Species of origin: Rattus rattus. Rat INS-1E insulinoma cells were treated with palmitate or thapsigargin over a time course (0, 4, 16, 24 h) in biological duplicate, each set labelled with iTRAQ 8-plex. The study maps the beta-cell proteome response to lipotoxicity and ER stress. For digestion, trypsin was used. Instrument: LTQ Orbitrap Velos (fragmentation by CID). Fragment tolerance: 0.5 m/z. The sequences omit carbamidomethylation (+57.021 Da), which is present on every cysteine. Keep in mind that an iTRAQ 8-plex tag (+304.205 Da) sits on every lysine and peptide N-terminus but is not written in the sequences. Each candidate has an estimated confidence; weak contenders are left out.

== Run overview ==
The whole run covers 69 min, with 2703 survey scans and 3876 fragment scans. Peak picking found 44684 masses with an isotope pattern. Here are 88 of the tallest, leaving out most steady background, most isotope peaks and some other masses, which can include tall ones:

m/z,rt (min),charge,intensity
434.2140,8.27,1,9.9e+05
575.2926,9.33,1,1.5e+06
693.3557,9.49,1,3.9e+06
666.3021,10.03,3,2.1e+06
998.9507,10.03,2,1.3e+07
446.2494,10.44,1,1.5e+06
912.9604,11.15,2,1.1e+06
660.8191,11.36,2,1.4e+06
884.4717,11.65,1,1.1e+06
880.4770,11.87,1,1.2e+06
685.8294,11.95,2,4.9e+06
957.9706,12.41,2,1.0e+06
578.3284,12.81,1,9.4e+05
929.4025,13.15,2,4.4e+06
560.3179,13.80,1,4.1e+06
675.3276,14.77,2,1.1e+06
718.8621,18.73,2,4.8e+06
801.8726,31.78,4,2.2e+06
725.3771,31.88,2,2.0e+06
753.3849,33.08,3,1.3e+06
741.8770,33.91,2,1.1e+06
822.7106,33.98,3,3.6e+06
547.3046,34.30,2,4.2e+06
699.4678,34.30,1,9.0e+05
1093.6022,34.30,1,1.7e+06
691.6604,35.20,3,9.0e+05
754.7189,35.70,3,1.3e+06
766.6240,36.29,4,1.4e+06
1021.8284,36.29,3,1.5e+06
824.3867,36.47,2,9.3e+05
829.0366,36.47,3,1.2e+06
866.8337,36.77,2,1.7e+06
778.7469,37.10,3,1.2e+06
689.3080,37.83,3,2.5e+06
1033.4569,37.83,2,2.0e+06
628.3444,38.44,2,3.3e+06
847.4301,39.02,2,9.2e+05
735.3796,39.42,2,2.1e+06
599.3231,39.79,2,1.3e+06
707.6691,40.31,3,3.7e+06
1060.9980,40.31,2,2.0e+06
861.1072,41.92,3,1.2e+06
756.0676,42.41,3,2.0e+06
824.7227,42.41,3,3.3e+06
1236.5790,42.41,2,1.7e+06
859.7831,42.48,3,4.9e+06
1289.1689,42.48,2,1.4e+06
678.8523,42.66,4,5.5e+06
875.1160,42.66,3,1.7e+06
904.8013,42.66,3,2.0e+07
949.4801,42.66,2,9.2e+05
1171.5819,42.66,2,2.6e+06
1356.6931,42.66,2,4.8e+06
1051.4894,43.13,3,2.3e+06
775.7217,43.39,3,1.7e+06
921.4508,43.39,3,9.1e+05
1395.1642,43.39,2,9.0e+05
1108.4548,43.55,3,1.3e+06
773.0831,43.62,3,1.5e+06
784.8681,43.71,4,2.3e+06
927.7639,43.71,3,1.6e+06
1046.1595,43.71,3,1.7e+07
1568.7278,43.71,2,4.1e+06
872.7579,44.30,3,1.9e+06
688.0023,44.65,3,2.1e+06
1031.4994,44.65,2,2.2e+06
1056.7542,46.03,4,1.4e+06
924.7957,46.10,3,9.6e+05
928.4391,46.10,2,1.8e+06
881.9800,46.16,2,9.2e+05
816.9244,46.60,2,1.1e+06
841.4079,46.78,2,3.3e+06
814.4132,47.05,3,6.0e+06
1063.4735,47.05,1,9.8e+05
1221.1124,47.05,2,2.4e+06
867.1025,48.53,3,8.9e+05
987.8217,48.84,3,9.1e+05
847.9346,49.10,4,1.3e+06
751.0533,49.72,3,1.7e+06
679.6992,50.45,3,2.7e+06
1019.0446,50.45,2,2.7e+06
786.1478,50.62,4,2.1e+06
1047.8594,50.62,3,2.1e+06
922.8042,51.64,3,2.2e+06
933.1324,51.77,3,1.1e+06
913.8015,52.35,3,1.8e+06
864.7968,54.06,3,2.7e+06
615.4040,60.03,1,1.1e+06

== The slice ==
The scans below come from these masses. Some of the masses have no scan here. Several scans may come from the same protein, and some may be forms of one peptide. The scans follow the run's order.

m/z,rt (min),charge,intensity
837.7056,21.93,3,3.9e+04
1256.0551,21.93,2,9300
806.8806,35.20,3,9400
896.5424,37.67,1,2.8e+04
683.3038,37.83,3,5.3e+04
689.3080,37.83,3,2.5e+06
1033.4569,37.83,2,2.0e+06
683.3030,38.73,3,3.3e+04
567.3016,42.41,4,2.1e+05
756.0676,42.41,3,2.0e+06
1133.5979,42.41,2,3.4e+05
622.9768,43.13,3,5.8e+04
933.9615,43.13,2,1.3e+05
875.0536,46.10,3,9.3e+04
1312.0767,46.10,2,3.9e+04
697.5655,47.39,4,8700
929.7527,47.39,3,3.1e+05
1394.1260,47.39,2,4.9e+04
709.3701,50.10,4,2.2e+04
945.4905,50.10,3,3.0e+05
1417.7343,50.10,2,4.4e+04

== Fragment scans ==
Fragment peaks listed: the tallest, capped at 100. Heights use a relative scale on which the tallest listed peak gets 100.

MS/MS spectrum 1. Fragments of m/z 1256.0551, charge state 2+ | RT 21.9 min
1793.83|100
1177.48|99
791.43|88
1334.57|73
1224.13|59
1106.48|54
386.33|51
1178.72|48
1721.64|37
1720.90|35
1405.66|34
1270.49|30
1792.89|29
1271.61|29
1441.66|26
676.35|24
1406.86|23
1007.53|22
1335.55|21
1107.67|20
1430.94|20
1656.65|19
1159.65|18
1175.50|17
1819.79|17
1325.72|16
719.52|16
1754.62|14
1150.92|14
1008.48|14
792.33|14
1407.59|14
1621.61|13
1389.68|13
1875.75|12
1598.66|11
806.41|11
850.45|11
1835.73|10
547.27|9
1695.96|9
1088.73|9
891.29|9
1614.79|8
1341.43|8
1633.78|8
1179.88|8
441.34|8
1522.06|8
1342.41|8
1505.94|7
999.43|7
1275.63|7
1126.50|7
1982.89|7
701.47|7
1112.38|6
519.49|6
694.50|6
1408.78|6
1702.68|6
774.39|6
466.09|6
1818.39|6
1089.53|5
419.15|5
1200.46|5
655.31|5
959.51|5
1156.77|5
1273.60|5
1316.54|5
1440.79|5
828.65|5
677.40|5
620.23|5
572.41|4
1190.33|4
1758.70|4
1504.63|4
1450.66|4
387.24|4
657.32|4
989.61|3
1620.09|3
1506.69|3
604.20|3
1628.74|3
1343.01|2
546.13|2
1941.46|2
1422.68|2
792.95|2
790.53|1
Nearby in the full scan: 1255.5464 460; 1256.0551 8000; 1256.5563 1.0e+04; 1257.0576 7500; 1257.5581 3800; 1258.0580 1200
First choice: NQEDSEVAPSCVGDM(ox)ADNPR
Chance of being right: 99%
Alternative assignments: none in contention
Interpreted peaks:
y(3): 386.33
y(3) iso1: 387.24
b(1): 419.15
a(2): 519.49
b(2): 547.27
y(5): 572.41
b(3): 676.35
b(3) iso1: 677.40
y(6)-H2O: 701.47
y(6): 719.52
b(4)-NH3: 774.39
b(4): 791.43
b(4) iso1: 792.33
a(5): 850.45
y(8): 891.29
b(6)-H2O: 989.61
b(6): 1007.53
b(6) iso1: 1008.48
b(7)-H2O: 1088.73
b(7): 1106.48
b(7) iso1: 1107.67
b(8)-H2O: 1159.65
b(8): 1177.48
y(12)-H2O: 1316.54
y(12): 1334.57
y(12) iso1: 1335.55
y(13): 1405.66
y(15): 1633.78
y(16)-H2O: 1702.68
y(16): 1720.90
b(14): 1792.89
y(17): 1835.73
a(16): 1982.89

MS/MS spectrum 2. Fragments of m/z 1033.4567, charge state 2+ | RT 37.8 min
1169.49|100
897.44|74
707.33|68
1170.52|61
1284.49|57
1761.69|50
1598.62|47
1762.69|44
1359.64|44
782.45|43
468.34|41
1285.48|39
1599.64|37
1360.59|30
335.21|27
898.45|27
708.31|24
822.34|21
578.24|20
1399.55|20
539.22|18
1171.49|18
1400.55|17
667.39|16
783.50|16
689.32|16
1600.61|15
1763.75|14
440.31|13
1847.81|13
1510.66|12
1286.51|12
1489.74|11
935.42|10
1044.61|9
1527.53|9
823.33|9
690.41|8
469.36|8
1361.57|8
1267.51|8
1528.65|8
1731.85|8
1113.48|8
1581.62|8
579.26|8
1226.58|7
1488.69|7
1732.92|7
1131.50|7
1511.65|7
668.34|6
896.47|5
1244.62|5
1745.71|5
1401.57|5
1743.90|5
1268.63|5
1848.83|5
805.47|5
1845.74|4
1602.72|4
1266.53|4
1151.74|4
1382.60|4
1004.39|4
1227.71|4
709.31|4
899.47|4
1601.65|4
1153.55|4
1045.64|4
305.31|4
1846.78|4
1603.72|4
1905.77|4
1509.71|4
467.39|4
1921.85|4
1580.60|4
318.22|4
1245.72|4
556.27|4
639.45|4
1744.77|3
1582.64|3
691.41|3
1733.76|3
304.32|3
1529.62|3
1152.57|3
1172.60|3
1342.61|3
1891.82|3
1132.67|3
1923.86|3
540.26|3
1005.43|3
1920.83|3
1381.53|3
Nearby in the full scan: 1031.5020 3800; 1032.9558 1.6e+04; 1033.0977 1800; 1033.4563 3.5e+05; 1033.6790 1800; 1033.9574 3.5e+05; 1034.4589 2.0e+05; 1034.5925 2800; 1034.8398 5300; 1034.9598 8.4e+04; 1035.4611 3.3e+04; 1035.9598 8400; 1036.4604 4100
First choice: YAQDDFSLDENECR
Chance of being right: 99%
Alternative assignments: none in contention
Interpreted peaks:
y(2)-NH3: 318.22
y(2): 335.21
a(1): 440.31
b(1) or y(7) 2+: 468.34
b(2): 539.22
b(2) iso1: 540.26
y(4): 578.24
y(4) iso1: 579.26
a(3): 639.45
b(3): 667.39
b(3) iso1: 668.34
y(5)-H2O: 689.32
y(5)-H2O iso1: 690.41
y(5): 707.33
y(5) iso1: 708.31
b(4): 782.45
b(4) iso1: 783.50
y(6): 822.34
y(6) iso1: 823.33
b(5): 897.44
b(5) iso1: 898.45
y(7): 935.42
y(8)-H2O: 1004.39
b(6): 1044.61
b(6) iso1: 1045.64
b(7)-H2O: 1113.48
b(7): 1131.50
b(7) iso1: 1132.67
y(9): 1169.49
y(9) iso1: 1170.52
b(8)-H2O: 1226.58
b(8): 1244.62
b(8) iso1: 1245.72
y(10)-H2O: 1266.53
y(10)-NH3: 1267.51
y(10)-NH3 iso1: 1268.63
y(10): 1284.49
y(10) iso1: 1285.48
b(9)-NH3: 1342.61
b(9): 1359.64
b(9) iso1: 1360.59
y(11)-H2O: 1381.53
y(11)-NH3: 1382.60
y(11): 1399.55
y(11) iso1: 1400.55
b(10): 1488.69
y(12)-H2O: 1509.71
y(12)-NH3: 1510.66
y(12)-NH3 iso1: 1511.65
y(12): 1527.53
y(12) iso1: 1528.65
y(13)-H2O: 1580.60
y(13)-NH3: 1581.62
y(13)-NH3 iso1: 1582.64
y(13): 1598.62
y(13) iso1: 1599.64
b(11): 1602.72
b(11) iso1: 1603.72
b(12): 1731.85
b(12) iso1: 1732.92
b(13): 1891.82

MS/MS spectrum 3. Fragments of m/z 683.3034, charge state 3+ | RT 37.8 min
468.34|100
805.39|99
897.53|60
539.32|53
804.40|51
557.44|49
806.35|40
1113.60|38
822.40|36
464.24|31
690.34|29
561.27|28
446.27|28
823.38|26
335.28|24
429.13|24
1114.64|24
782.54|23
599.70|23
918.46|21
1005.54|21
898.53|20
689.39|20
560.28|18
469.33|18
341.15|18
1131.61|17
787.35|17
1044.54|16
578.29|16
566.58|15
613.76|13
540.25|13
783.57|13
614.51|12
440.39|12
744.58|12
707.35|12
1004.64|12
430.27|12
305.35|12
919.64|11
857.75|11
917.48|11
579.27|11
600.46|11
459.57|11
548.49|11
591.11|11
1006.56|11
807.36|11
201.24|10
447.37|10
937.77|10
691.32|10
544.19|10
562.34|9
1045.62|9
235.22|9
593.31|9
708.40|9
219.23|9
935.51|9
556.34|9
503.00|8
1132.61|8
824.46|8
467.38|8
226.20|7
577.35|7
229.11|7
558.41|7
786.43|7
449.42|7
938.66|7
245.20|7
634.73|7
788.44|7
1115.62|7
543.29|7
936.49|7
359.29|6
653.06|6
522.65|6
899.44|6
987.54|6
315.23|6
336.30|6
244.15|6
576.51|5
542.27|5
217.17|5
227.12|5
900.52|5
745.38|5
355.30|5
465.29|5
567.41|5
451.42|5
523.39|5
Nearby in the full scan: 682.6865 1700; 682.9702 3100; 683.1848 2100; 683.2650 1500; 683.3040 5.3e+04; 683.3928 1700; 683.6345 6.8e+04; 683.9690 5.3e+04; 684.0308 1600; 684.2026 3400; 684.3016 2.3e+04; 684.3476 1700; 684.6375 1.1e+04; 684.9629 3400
Against scan 2, the neutral mass is about 18.01 Da lighter. Recurring here: that scan's b(4), b(5), b(6), y(2), y(4), y(5), y(6) and y(7). Moved by the same mass: that scan's b(7) to 1113.60.
First choice: YAQDDFS(-h2o)LDENECR
Chance of being right: 50%
Alternative assignments: YAQDDFSLD(-h2o)ENECR [30%]
Interpreted peaks (top candidate):
y(2): 335.28
a(1): 440.39
y(3)-H2O: 446.27
y(3)-H2O iso1: 447.37
y(3): 464.24
y(3) iso1: 465.29
b(1) or y(7) 2+: 468.34
y(8) 2+: 503.00
b(2): 539.32
b(2) iso1: 540.25
b(7)-H2O 2+: 548.49
b(7) 2+: 557.44
y(4)-H2O: 560.28
y(4)-NH3: 561.27
y(4)-NH3 iso1: 562.34
y(9) 2+: 576.51
y(4): 578.29
y(5)-H2O: 689.39
y(5)-NH3: 690.34
y(5): 707.35
b(4): 782.54
b(4) iso1: 783.57
y(6)-H2O: 804.40
y(6)-NH3: 805.39
y(6)-NH3 iso1: 806.35
y(6): 822.40
b(12) 2+: 857.75
b(5): 897.53
b(5) iso1: 898.53
y(7)-NH3: 918.46
y(7)-NH3 iso1: 919.64
y(7): 935.51
y(7) iso1: 936.49
b(13) 2+: 937.77
y(8): 1004.64
b(6): 1044.54
b(6) iso1: 1045.62
b(7): 1113.60
b(7) iso1: 1114.64

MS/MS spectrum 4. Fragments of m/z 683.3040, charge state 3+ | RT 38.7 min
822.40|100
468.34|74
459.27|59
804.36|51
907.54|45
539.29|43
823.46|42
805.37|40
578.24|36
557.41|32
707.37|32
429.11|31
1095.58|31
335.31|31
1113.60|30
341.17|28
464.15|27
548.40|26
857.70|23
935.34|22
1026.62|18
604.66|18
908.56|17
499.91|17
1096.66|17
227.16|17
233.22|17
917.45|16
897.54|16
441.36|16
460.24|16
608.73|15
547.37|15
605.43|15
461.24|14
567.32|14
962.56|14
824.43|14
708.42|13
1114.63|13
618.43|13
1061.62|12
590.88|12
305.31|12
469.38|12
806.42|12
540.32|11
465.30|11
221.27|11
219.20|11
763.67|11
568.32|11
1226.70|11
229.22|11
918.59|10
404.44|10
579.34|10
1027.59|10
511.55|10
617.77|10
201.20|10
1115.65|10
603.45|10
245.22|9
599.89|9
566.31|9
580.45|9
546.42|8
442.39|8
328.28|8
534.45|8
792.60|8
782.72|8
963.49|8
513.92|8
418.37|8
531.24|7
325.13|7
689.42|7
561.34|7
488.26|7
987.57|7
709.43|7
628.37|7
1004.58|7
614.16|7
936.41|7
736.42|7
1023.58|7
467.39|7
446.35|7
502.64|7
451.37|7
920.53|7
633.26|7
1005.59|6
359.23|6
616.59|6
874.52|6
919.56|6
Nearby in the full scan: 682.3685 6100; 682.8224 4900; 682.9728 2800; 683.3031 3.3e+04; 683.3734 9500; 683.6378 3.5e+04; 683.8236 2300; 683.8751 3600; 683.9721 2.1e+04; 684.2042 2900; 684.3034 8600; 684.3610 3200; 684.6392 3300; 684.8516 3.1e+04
First choice: YAQDDFS(-h2o)LDENECR
Chance of being right: 45%
Alternative assignments: YAQDD(-h2o)FSLDENECR [25%]; YAQD(-h2o)DFSLDENECR [10%]
Interpreted peaks (top candidate):
y(2): 335.31
y(3)-H2O: 446.35
y(3): 464.15
y(3) iso1: 465.30
b(1) or y(7) 2+: 468.34
y(8) 2+: 502.64
b(2): 539.29
b(2) iso1: 540.32
b(7) 2+: 557.41
y(4)-NH3: 561.34
y(4): 578.24
y(4) iso1: 579.34
b(8) 2+: 614.16
y(5)-H2O: 689.42
y(5): 707.37
y(5) iso1: 708.42
y(6): 822.40
y(6) iso1: 823.46
b(12) 2+: 857.70
b(5): 897.54
y(7): 935.34
y(7) iso1: 936.41
y(8): 1004.58
b(6)-H2O: 1026.62
b(6)-H2O iso1: 1027.59
b(7): 1113.60
b(7) iso1: 1114.63
b(8): 1226.70

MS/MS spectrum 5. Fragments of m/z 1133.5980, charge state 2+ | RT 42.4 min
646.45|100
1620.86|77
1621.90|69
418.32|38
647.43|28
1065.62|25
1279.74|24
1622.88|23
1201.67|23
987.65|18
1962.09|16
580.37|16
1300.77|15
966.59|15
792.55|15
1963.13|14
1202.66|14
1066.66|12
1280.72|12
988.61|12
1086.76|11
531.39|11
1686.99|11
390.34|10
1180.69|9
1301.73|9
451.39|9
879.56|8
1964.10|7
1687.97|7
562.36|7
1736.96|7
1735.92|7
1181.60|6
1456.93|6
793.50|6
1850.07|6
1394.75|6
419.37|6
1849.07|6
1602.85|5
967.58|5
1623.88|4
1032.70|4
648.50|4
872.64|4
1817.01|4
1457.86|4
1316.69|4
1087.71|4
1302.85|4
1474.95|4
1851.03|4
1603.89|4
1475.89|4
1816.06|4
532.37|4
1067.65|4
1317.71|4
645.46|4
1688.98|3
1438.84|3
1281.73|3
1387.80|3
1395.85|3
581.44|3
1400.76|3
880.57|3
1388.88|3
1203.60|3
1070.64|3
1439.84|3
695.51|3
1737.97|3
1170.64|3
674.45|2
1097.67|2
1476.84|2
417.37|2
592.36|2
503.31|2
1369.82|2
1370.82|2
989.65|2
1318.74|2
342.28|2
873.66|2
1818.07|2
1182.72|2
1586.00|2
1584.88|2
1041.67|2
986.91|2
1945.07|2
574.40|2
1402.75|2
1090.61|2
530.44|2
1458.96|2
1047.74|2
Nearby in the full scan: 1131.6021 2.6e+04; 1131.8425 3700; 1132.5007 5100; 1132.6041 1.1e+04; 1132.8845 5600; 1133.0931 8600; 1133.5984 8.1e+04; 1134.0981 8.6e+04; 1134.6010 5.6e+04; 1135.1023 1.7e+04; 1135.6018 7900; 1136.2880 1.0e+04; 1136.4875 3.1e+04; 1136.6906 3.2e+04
First choice: LLDPEDVDVSSPDEK
Chance of being right: 99%
Alternative assignments: none in contention
Interpreted peaks:
a(1): 390.34
b(1): 418.32
b(1) iso1: 419.37
y(1): 451.39
b(2): 531.39
b(2) iso1: 532.37
y(2)-H2O: 562.36
y(2): 580.37
y(2) iso1: 581.44
b(3): 646.45
b(3) iso1: 647.43
y(3): 695.51
y(4): 792.55
y(4) iso1: 793.50
b(5): 872.64
b(5) iso1: 873.66
y(5): 879.56
y(5) iso1: 880.57
y(6): 966.59
y(6) iso1: 967.58
b(6): 987.65
b(6) iso1: 988.61
y(7): 1065.62
y(7) iso1: 1066.66
b(7): 1086.76
b(7) iso1: 1087.71
y(8): 1180.69
y(8) iso1: 1181.60
b(8): 1201.67
b(8) iso1: 1202.66
y(9): 1279.74
y(9) iso1: 1280.72
b(9): 1300.77
b(9) iso1: 1301.73
b(10)-H2O: 1369.82
b(10)-H2O iso1: 1370.82
b(10): 1387.80
b(10) iso1: 1388.88
y(10): 1394.75
y(10) iso1: 1395.85
b(11)-H2O: 1456.93
b(11)-H2O iso1: 1457.86
b(11): 1474.95
b(11) iso1: 1475.89
y(12)-H2O: 1602.85
y(12): 1620.86
y(12) iso1: 1621.90
b(13): 1686.99
b(13) iso1: 1687.97
y(13): 1735.92
y(13) iso1: 1736.96
b(14): 1816.06
b(14) iso1: 1817.01
y(14): 1849.07
y(14) iso1: 1850.07

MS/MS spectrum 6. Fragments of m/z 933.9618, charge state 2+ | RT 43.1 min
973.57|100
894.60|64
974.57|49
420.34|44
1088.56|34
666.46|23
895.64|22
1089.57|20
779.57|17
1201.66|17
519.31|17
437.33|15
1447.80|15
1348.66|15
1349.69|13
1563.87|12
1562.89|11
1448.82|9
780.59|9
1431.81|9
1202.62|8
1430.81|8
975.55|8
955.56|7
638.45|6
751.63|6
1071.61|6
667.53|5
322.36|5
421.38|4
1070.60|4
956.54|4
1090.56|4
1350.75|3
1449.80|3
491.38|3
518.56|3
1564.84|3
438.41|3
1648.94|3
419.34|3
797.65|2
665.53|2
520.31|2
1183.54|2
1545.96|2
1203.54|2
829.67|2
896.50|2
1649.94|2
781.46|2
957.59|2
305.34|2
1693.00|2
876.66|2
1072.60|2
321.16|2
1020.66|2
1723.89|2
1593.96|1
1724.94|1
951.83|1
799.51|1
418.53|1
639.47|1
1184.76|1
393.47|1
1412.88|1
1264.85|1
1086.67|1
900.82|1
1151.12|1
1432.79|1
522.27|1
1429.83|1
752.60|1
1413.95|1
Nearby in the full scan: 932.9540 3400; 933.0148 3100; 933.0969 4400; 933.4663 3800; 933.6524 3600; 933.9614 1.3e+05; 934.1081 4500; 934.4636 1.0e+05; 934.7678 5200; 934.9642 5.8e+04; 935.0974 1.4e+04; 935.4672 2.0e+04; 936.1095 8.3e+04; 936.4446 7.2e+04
First choice: DVFLN(deam)GSYNDYVR
Chance of being right: 99%
Alternative assignments: none in contention
Interpreted peaks:
y(3)-H2O: 419.34
b(1): 420.34
b(1) iso1: 421.38
y(3): 437.33
y(3) iso1: 438.41
a(2): 491.38
b(2): 519.31
b(2) iso1: 520.31
a(3): 638.45
y(5) or b(3): 666.46
a(4): 751.63
b(4): 779.57
b(4) iso1: 780.59
b(5): 894.60
b(5) iso1: 895.64
y(8)-H2O: 955.56
y(8): 973.57
y(8) iso1: 974.57
b(7)-H2O: 1020.66
y(9)-H2O: 1070.60
y(9)-NH3: 1071.61
y(9)-NH3 iso1: 1072.60
y(9): 1088.56
y(9) iso1: 1089.57
y(10) or b(8): 1201.66
y(11): 1348.66
y(11) iso1: 1349.69
b(10): 1430.81
b(10) iso1: 1431.81
y(12): 1447.80
y(12) iso1: 1448.82

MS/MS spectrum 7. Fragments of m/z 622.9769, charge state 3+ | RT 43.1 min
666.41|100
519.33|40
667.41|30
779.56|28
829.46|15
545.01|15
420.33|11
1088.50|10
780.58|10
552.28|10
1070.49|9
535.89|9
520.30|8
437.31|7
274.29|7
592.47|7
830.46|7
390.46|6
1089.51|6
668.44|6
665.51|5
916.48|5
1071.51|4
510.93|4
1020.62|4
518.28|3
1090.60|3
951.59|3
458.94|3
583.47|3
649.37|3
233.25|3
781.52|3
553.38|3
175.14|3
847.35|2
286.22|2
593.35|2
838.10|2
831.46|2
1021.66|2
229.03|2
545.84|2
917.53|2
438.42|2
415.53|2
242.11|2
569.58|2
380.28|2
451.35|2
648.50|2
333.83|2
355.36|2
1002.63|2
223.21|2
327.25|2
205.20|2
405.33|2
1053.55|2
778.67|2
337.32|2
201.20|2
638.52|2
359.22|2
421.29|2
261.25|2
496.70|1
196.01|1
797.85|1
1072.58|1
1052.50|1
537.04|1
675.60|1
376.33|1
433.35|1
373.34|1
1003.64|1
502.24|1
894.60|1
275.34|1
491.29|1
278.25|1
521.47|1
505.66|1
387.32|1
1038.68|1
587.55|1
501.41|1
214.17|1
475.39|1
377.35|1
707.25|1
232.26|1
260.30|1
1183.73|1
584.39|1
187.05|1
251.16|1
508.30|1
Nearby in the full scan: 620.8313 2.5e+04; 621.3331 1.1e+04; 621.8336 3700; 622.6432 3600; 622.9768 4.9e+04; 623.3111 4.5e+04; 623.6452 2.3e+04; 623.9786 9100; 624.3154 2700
Same neutral mass as scan 6, at another charge and at about the same time. The peaks in common include that scan's b(1), b(2), b(4), y(3) and y(9).
First choice: DVFLN(deam)GSYNDYVR
Chance of being right: 95%
Alternative assignments: none in contention
Interpreted peaks:
y(1): 175.14
y(2): 274.29
b(1): 420.33
b(1) iso1: 421.29
y(3): 437.31
y(3) iso1: 438.42
y(7) 2+: 458.94
b(7)-H2O 2+: 510.93
b(2): 519.33
b(2) iso1: 520.30
y(9)-H2O 2+: 535.89
y(9) 2+: 545.01
y(4): 552.28
y(4) iso1: 553.38
y(5) or b(3): 666.41
b(4): 779.56
b(4) iso1: 780.58
y(6): 829.46
y(6) iso1: 830.46
b(12)-H2O 2+: 838.10
y(7): 916.48
y(7) iso1: 917.53
b(6): 951.59
b(7)-H2O: 1020.62
b(7)-H2O iso1: 1021.66
y(9)-H2O: 1070.49
y(9): 1088.50
y(9) iso1: 1089.51

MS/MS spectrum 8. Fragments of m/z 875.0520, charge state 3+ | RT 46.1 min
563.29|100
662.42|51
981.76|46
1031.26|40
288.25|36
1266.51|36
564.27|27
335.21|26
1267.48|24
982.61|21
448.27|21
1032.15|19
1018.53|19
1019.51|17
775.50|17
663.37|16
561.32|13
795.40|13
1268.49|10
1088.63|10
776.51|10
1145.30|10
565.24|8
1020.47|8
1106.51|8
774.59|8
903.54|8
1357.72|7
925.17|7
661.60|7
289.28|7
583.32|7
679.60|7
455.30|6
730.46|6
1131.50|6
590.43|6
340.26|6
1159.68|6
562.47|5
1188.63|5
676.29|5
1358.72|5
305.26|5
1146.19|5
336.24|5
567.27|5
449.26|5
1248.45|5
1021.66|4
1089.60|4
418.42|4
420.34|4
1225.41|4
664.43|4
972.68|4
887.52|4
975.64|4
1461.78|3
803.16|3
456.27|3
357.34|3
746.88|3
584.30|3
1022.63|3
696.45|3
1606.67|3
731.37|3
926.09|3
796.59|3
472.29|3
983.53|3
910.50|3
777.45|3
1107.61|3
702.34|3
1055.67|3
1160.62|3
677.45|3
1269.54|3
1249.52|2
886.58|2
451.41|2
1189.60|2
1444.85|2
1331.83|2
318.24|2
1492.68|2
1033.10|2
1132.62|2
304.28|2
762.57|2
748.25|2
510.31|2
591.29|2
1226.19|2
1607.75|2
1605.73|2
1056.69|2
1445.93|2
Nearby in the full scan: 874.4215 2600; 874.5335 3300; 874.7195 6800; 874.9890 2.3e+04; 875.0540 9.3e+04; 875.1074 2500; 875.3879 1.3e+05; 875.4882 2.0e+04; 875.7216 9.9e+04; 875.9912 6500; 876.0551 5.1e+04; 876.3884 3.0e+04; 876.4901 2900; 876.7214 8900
First choice: DM(ox)YECSCPELDQLVDICR
Chance of being right: 99%
Alternative assignments: none in contention
Interpreted peaks:
y(2): 335.21
b(1): 420.34
y(3): 448.27
y(3) iso1: 449.26
y(4): 563.29
y(4) iso1: 564.27
b(2): 567.27
y(5): 662.42
y(5) iso1: 663.37
y(11) 2+: 679.60
a(3): 702.34
b(3): 730.46
b(3) iso1: 731.37
b(9) 2+: 746.88
y(6): 775.50
y(6) iso1: 776.51
y(7): 903.54
b(13) 2+: 981.76
y(8): 1018.53
b(14) 2+: 1031.26
b(15) 2+: 1088.63
b(6): 1106.51
b(6) iso1: 1107.61
b(16) 2+: 1145.30
b(7): 1266.51
b(7) iso1: 1267.48
y(11): 1357.72
y(11) iso1: 1358.72
b(9): 1492.68
b(10): 1605.73

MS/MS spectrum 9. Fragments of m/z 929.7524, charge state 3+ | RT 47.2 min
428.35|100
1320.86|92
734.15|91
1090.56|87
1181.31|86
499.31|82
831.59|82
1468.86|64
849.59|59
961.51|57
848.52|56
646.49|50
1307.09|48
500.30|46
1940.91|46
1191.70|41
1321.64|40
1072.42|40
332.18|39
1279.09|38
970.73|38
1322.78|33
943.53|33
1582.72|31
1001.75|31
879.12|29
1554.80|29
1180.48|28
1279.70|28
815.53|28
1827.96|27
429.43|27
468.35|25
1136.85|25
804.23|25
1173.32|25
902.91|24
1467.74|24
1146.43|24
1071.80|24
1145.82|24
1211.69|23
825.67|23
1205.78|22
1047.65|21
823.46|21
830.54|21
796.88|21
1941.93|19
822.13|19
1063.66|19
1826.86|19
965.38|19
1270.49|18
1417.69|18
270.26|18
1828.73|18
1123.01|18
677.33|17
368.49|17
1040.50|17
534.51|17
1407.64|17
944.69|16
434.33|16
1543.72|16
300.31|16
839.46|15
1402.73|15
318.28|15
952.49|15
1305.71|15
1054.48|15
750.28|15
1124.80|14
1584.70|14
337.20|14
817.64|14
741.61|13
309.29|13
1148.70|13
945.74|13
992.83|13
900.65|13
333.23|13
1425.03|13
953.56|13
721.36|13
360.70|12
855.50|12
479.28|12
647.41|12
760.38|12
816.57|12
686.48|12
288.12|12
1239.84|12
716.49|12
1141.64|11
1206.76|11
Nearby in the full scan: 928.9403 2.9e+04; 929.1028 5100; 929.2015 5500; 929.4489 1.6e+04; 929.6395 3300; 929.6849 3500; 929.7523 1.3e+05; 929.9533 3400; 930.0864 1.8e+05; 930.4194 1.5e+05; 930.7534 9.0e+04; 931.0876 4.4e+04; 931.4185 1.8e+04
First choice: EM(ox)FSQFTEFDDELDSM(ox)APVGR
Chance of being right: 99%
Alternative assignments: none in contention
Interpreted peaks:
y(4): 428.35
y(4) iso1: 429.43
b(1): 434.33
y(5): 499.31
y(6): 646.49
y(6) iso1: 647.41
y(7)-NH3: 716.49
b(4): 815.53
b(4) iso1: 816.57
y(8)-H2O: 830.54
y(8): 848.52
y(15) 2+ or b(11) 2+: 849.59
b(5): 943.53
b(5) iso1: 944.69
y(9): 961.51
b(13) 2+: 970.73
b(15) 2+: 1071.80
y(10) or b(6): 1090.56
b(17) 2+: 1180.48
b(7): 1191.70
y(11): 1205.78
y(11) iso1: 1206.76
b(20) 2+: 1307.09
b(8) or y(12): 1320.86
y(13) or b(9): 1467.74
b(10): 1582.72
b(12): 1826.86

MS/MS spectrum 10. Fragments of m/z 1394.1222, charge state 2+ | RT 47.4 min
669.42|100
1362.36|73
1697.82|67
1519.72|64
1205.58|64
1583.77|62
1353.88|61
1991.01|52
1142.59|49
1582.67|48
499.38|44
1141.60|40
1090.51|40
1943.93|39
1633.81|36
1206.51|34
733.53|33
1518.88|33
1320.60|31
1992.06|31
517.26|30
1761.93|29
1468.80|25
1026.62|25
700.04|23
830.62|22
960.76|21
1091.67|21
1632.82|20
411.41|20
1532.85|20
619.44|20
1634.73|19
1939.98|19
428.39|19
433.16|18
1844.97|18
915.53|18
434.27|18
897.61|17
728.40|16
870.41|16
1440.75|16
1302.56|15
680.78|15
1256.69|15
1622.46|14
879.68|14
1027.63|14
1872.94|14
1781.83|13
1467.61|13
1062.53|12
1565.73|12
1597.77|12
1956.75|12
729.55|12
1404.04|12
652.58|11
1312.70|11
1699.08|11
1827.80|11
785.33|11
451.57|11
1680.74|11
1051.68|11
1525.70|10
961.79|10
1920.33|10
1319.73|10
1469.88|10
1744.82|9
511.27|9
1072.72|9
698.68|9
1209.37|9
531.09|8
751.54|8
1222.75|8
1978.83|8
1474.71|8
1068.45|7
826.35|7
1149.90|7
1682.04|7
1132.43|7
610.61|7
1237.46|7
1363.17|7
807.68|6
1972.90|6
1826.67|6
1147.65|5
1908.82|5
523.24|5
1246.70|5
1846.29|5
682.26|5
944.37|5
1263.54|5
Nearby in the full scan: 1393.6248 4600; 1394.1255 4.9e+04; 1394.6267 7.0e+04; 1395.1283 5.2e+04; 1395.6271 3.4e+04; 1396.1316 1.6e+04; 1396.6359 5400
The same neutral mass as scan 9, at another charge and at about the same time. Shared peaks include scan 9's b(1), b(10), b(12), y(4), y(5) and y(11).
First choice: EM(ox)FSQFTEFDDELDSM(ox)APVGR
Chance of being right: 99%
Alternative assignments: none in contention
Interpreted peaks:
y(4): 428.39
b(1): 434.27
y(5): 499.38
b(3): 728.40
y(7): 733.53
a(5): 915.53
y(9)-NH3: 944.37
a(6): 1062.53
y(10) or b(6): 1090.51
y(11): 1205.58
y(11) iso1: 1206.51
b(8)-H2O or y(12)-H2O: 1302.56
y(12) or b(8): 1320.60
b(9) or y(13): 1467.61
b(10)-NH3: 1565.73
b(10): 1582.67
b(11)-NH3 or y(15)-NH3: 1680.74
y(15): 1697.82
b(12): 1826.67
y(16)-NH3: 1827.80
y(16): 1844.97
b(13): 1939.98
y(17): 1972.90

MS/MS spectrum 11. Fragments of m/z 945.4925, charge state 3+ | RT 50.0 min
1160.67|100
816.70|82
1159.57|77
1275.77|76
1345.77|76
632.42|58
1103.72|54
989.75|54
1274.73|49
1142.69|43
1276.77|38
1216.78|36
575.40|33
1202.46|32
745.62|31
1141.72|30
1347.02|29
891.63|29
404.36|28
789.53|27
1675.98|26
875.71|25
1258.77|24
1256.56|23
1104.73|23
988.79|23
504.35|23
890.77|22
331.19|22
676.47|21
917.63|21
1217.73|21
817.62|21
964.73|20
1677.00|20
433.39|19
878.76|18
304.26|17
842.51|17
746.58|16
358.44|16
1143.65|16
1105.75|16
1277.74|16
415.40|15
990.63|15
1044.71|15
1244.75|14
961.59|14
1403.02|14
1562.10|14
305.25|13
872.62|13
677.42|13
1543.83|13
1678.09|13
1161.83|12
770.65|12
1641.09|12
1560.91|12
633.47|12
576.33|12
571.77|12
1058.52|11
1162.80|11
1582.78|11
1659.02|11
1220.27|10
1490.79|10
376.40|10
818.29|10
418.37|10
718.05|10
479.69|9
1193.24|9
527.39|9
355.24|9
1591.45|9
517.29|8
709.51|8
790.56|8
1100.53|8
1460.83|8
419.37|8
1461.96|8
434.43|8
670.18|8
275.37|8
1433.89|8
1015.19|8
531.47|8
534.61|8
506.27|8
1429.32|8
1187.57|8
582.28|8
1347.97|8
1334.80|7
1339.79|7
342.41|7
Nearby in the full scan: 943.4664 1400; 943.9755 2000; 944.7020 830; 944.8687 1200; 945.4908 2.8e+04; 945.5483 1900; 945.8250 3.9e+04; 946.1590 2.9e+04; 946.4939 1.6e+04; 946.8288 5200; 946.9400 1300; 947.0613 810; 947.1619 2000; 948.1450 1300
First choice: IQESLIDLEGSADPTATLTAAEER
Chance of being right: 99%
Alternative assignments: none in contention
Interpreted peaks:
y(2): 304.26
b(1): 418.37
y(3): 433.39
y(4): 504.35
y(5): 575.40
y(5) iso1: 576.33
y(6): 676.47
y(15) 2+: 745.62
y(7): 789.53
y(7) iso1: 790.56
b(5): 875.71
y(9): 961.59
b(6): 988.79
b(7): 1103.72
b(7) iso1: 1104.73
y(11)-H2O: 1141.72
y(11)-NH3: 1142.69
y(11)-NH3 iso1: 1143.65
y(11): 1159.57
b(8): 1216.78
b(8) iso1: 1217.73
y(12): 1274.73
y(13): 1345.77
b(12): 1560.91
b(12) iso1: 1562.10
b(13): 1675.98
b(13) iso1: 1677.00

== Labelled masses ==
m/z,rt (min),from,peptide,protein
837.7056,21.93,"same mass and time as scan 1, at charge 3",NQEDSEVAPSCVGDM(ox)ADNPR,Septin9
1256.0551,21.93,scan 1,NQEDSEVAPSCVGDM(ox)ADNPR,Septin9
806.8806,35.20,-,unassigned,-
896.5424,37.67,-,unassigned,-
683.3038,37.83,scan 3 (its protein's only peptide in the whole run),YAQDDFS(-h2o)LDENECR (uncertain),"Dcx, if the peptide is right (rests on one peptide)"
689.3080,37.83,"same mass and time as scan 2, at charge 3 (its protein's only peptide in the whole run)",YAQDDFSLDENECR,Dcx (rests on one peptide)
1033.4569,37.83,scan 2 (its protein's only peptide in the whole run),YAQDDFSLDENECR,Dcx (rests on one peptide)
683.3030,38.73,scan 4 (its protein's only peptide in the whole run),YAQDDFS(-h2o)LDENECR (site uncertain),Dcx (rests on one peptide)
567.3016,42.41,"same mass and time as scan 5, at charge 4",LLDPEDVDVSSPDEK,Dst
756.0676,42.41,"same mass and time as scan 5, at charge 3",LLDPEDVDVSSPDEK,Dst
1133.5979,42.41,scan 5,LLDPEDVDVSSPDEK,Dst
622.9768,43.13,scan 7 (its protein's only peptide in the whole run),DVFLN(deam)GSYNDYVR,Ythdc1 (rests on one peptide)
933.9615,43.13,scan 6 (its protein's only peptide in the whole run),DVFLN(deam)GSYNDYVR,Ythdc1 (rests on one peptide)
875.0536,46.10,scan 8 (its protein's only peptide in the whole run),DM(ox)YECSCPELDQLVDICR,Galk2 (rests on one peptide)
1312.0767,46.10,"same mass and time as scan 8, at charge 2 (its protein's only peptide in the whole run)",DM(ox)YECSCPELDQLVDICR,Galk2 (rests on one peptide)
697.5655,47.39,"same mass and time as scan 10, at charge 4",EM(ox)FSQFTEFDDELDSM(ox)APVGR,Dst
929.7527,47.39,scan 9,EM(ox)FSQFTEFDDELDSM(ox)APVGR,Dst
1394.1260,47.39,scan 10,EM(ox)FSQFTEFDDELDSM(ox)APVGR,Dst
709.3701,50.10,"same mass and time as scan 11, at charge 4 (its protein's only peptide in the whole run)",IQESLIDLEGSADPTATLTAAEER,Vps50 (rests on one peptide)
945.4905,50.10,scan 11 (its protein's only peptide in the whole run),IQESLIDLEGSADPTATLTAAEER,Vps50 (rests on one peptide)
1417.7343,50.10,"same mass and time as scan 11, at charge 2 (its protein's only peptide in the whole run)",IQESLIDLEGSADPTATLTAAEER,Vps50 (rests on one peptide)

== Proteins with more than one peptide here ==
- Scans 5, 9 and 10: 2 peptides of Dystonin (Dst, A0A8I5ZQD4, Rattus norvegicus). These scans cover residues 405-419 and 5275-5295 of its 7701 residues.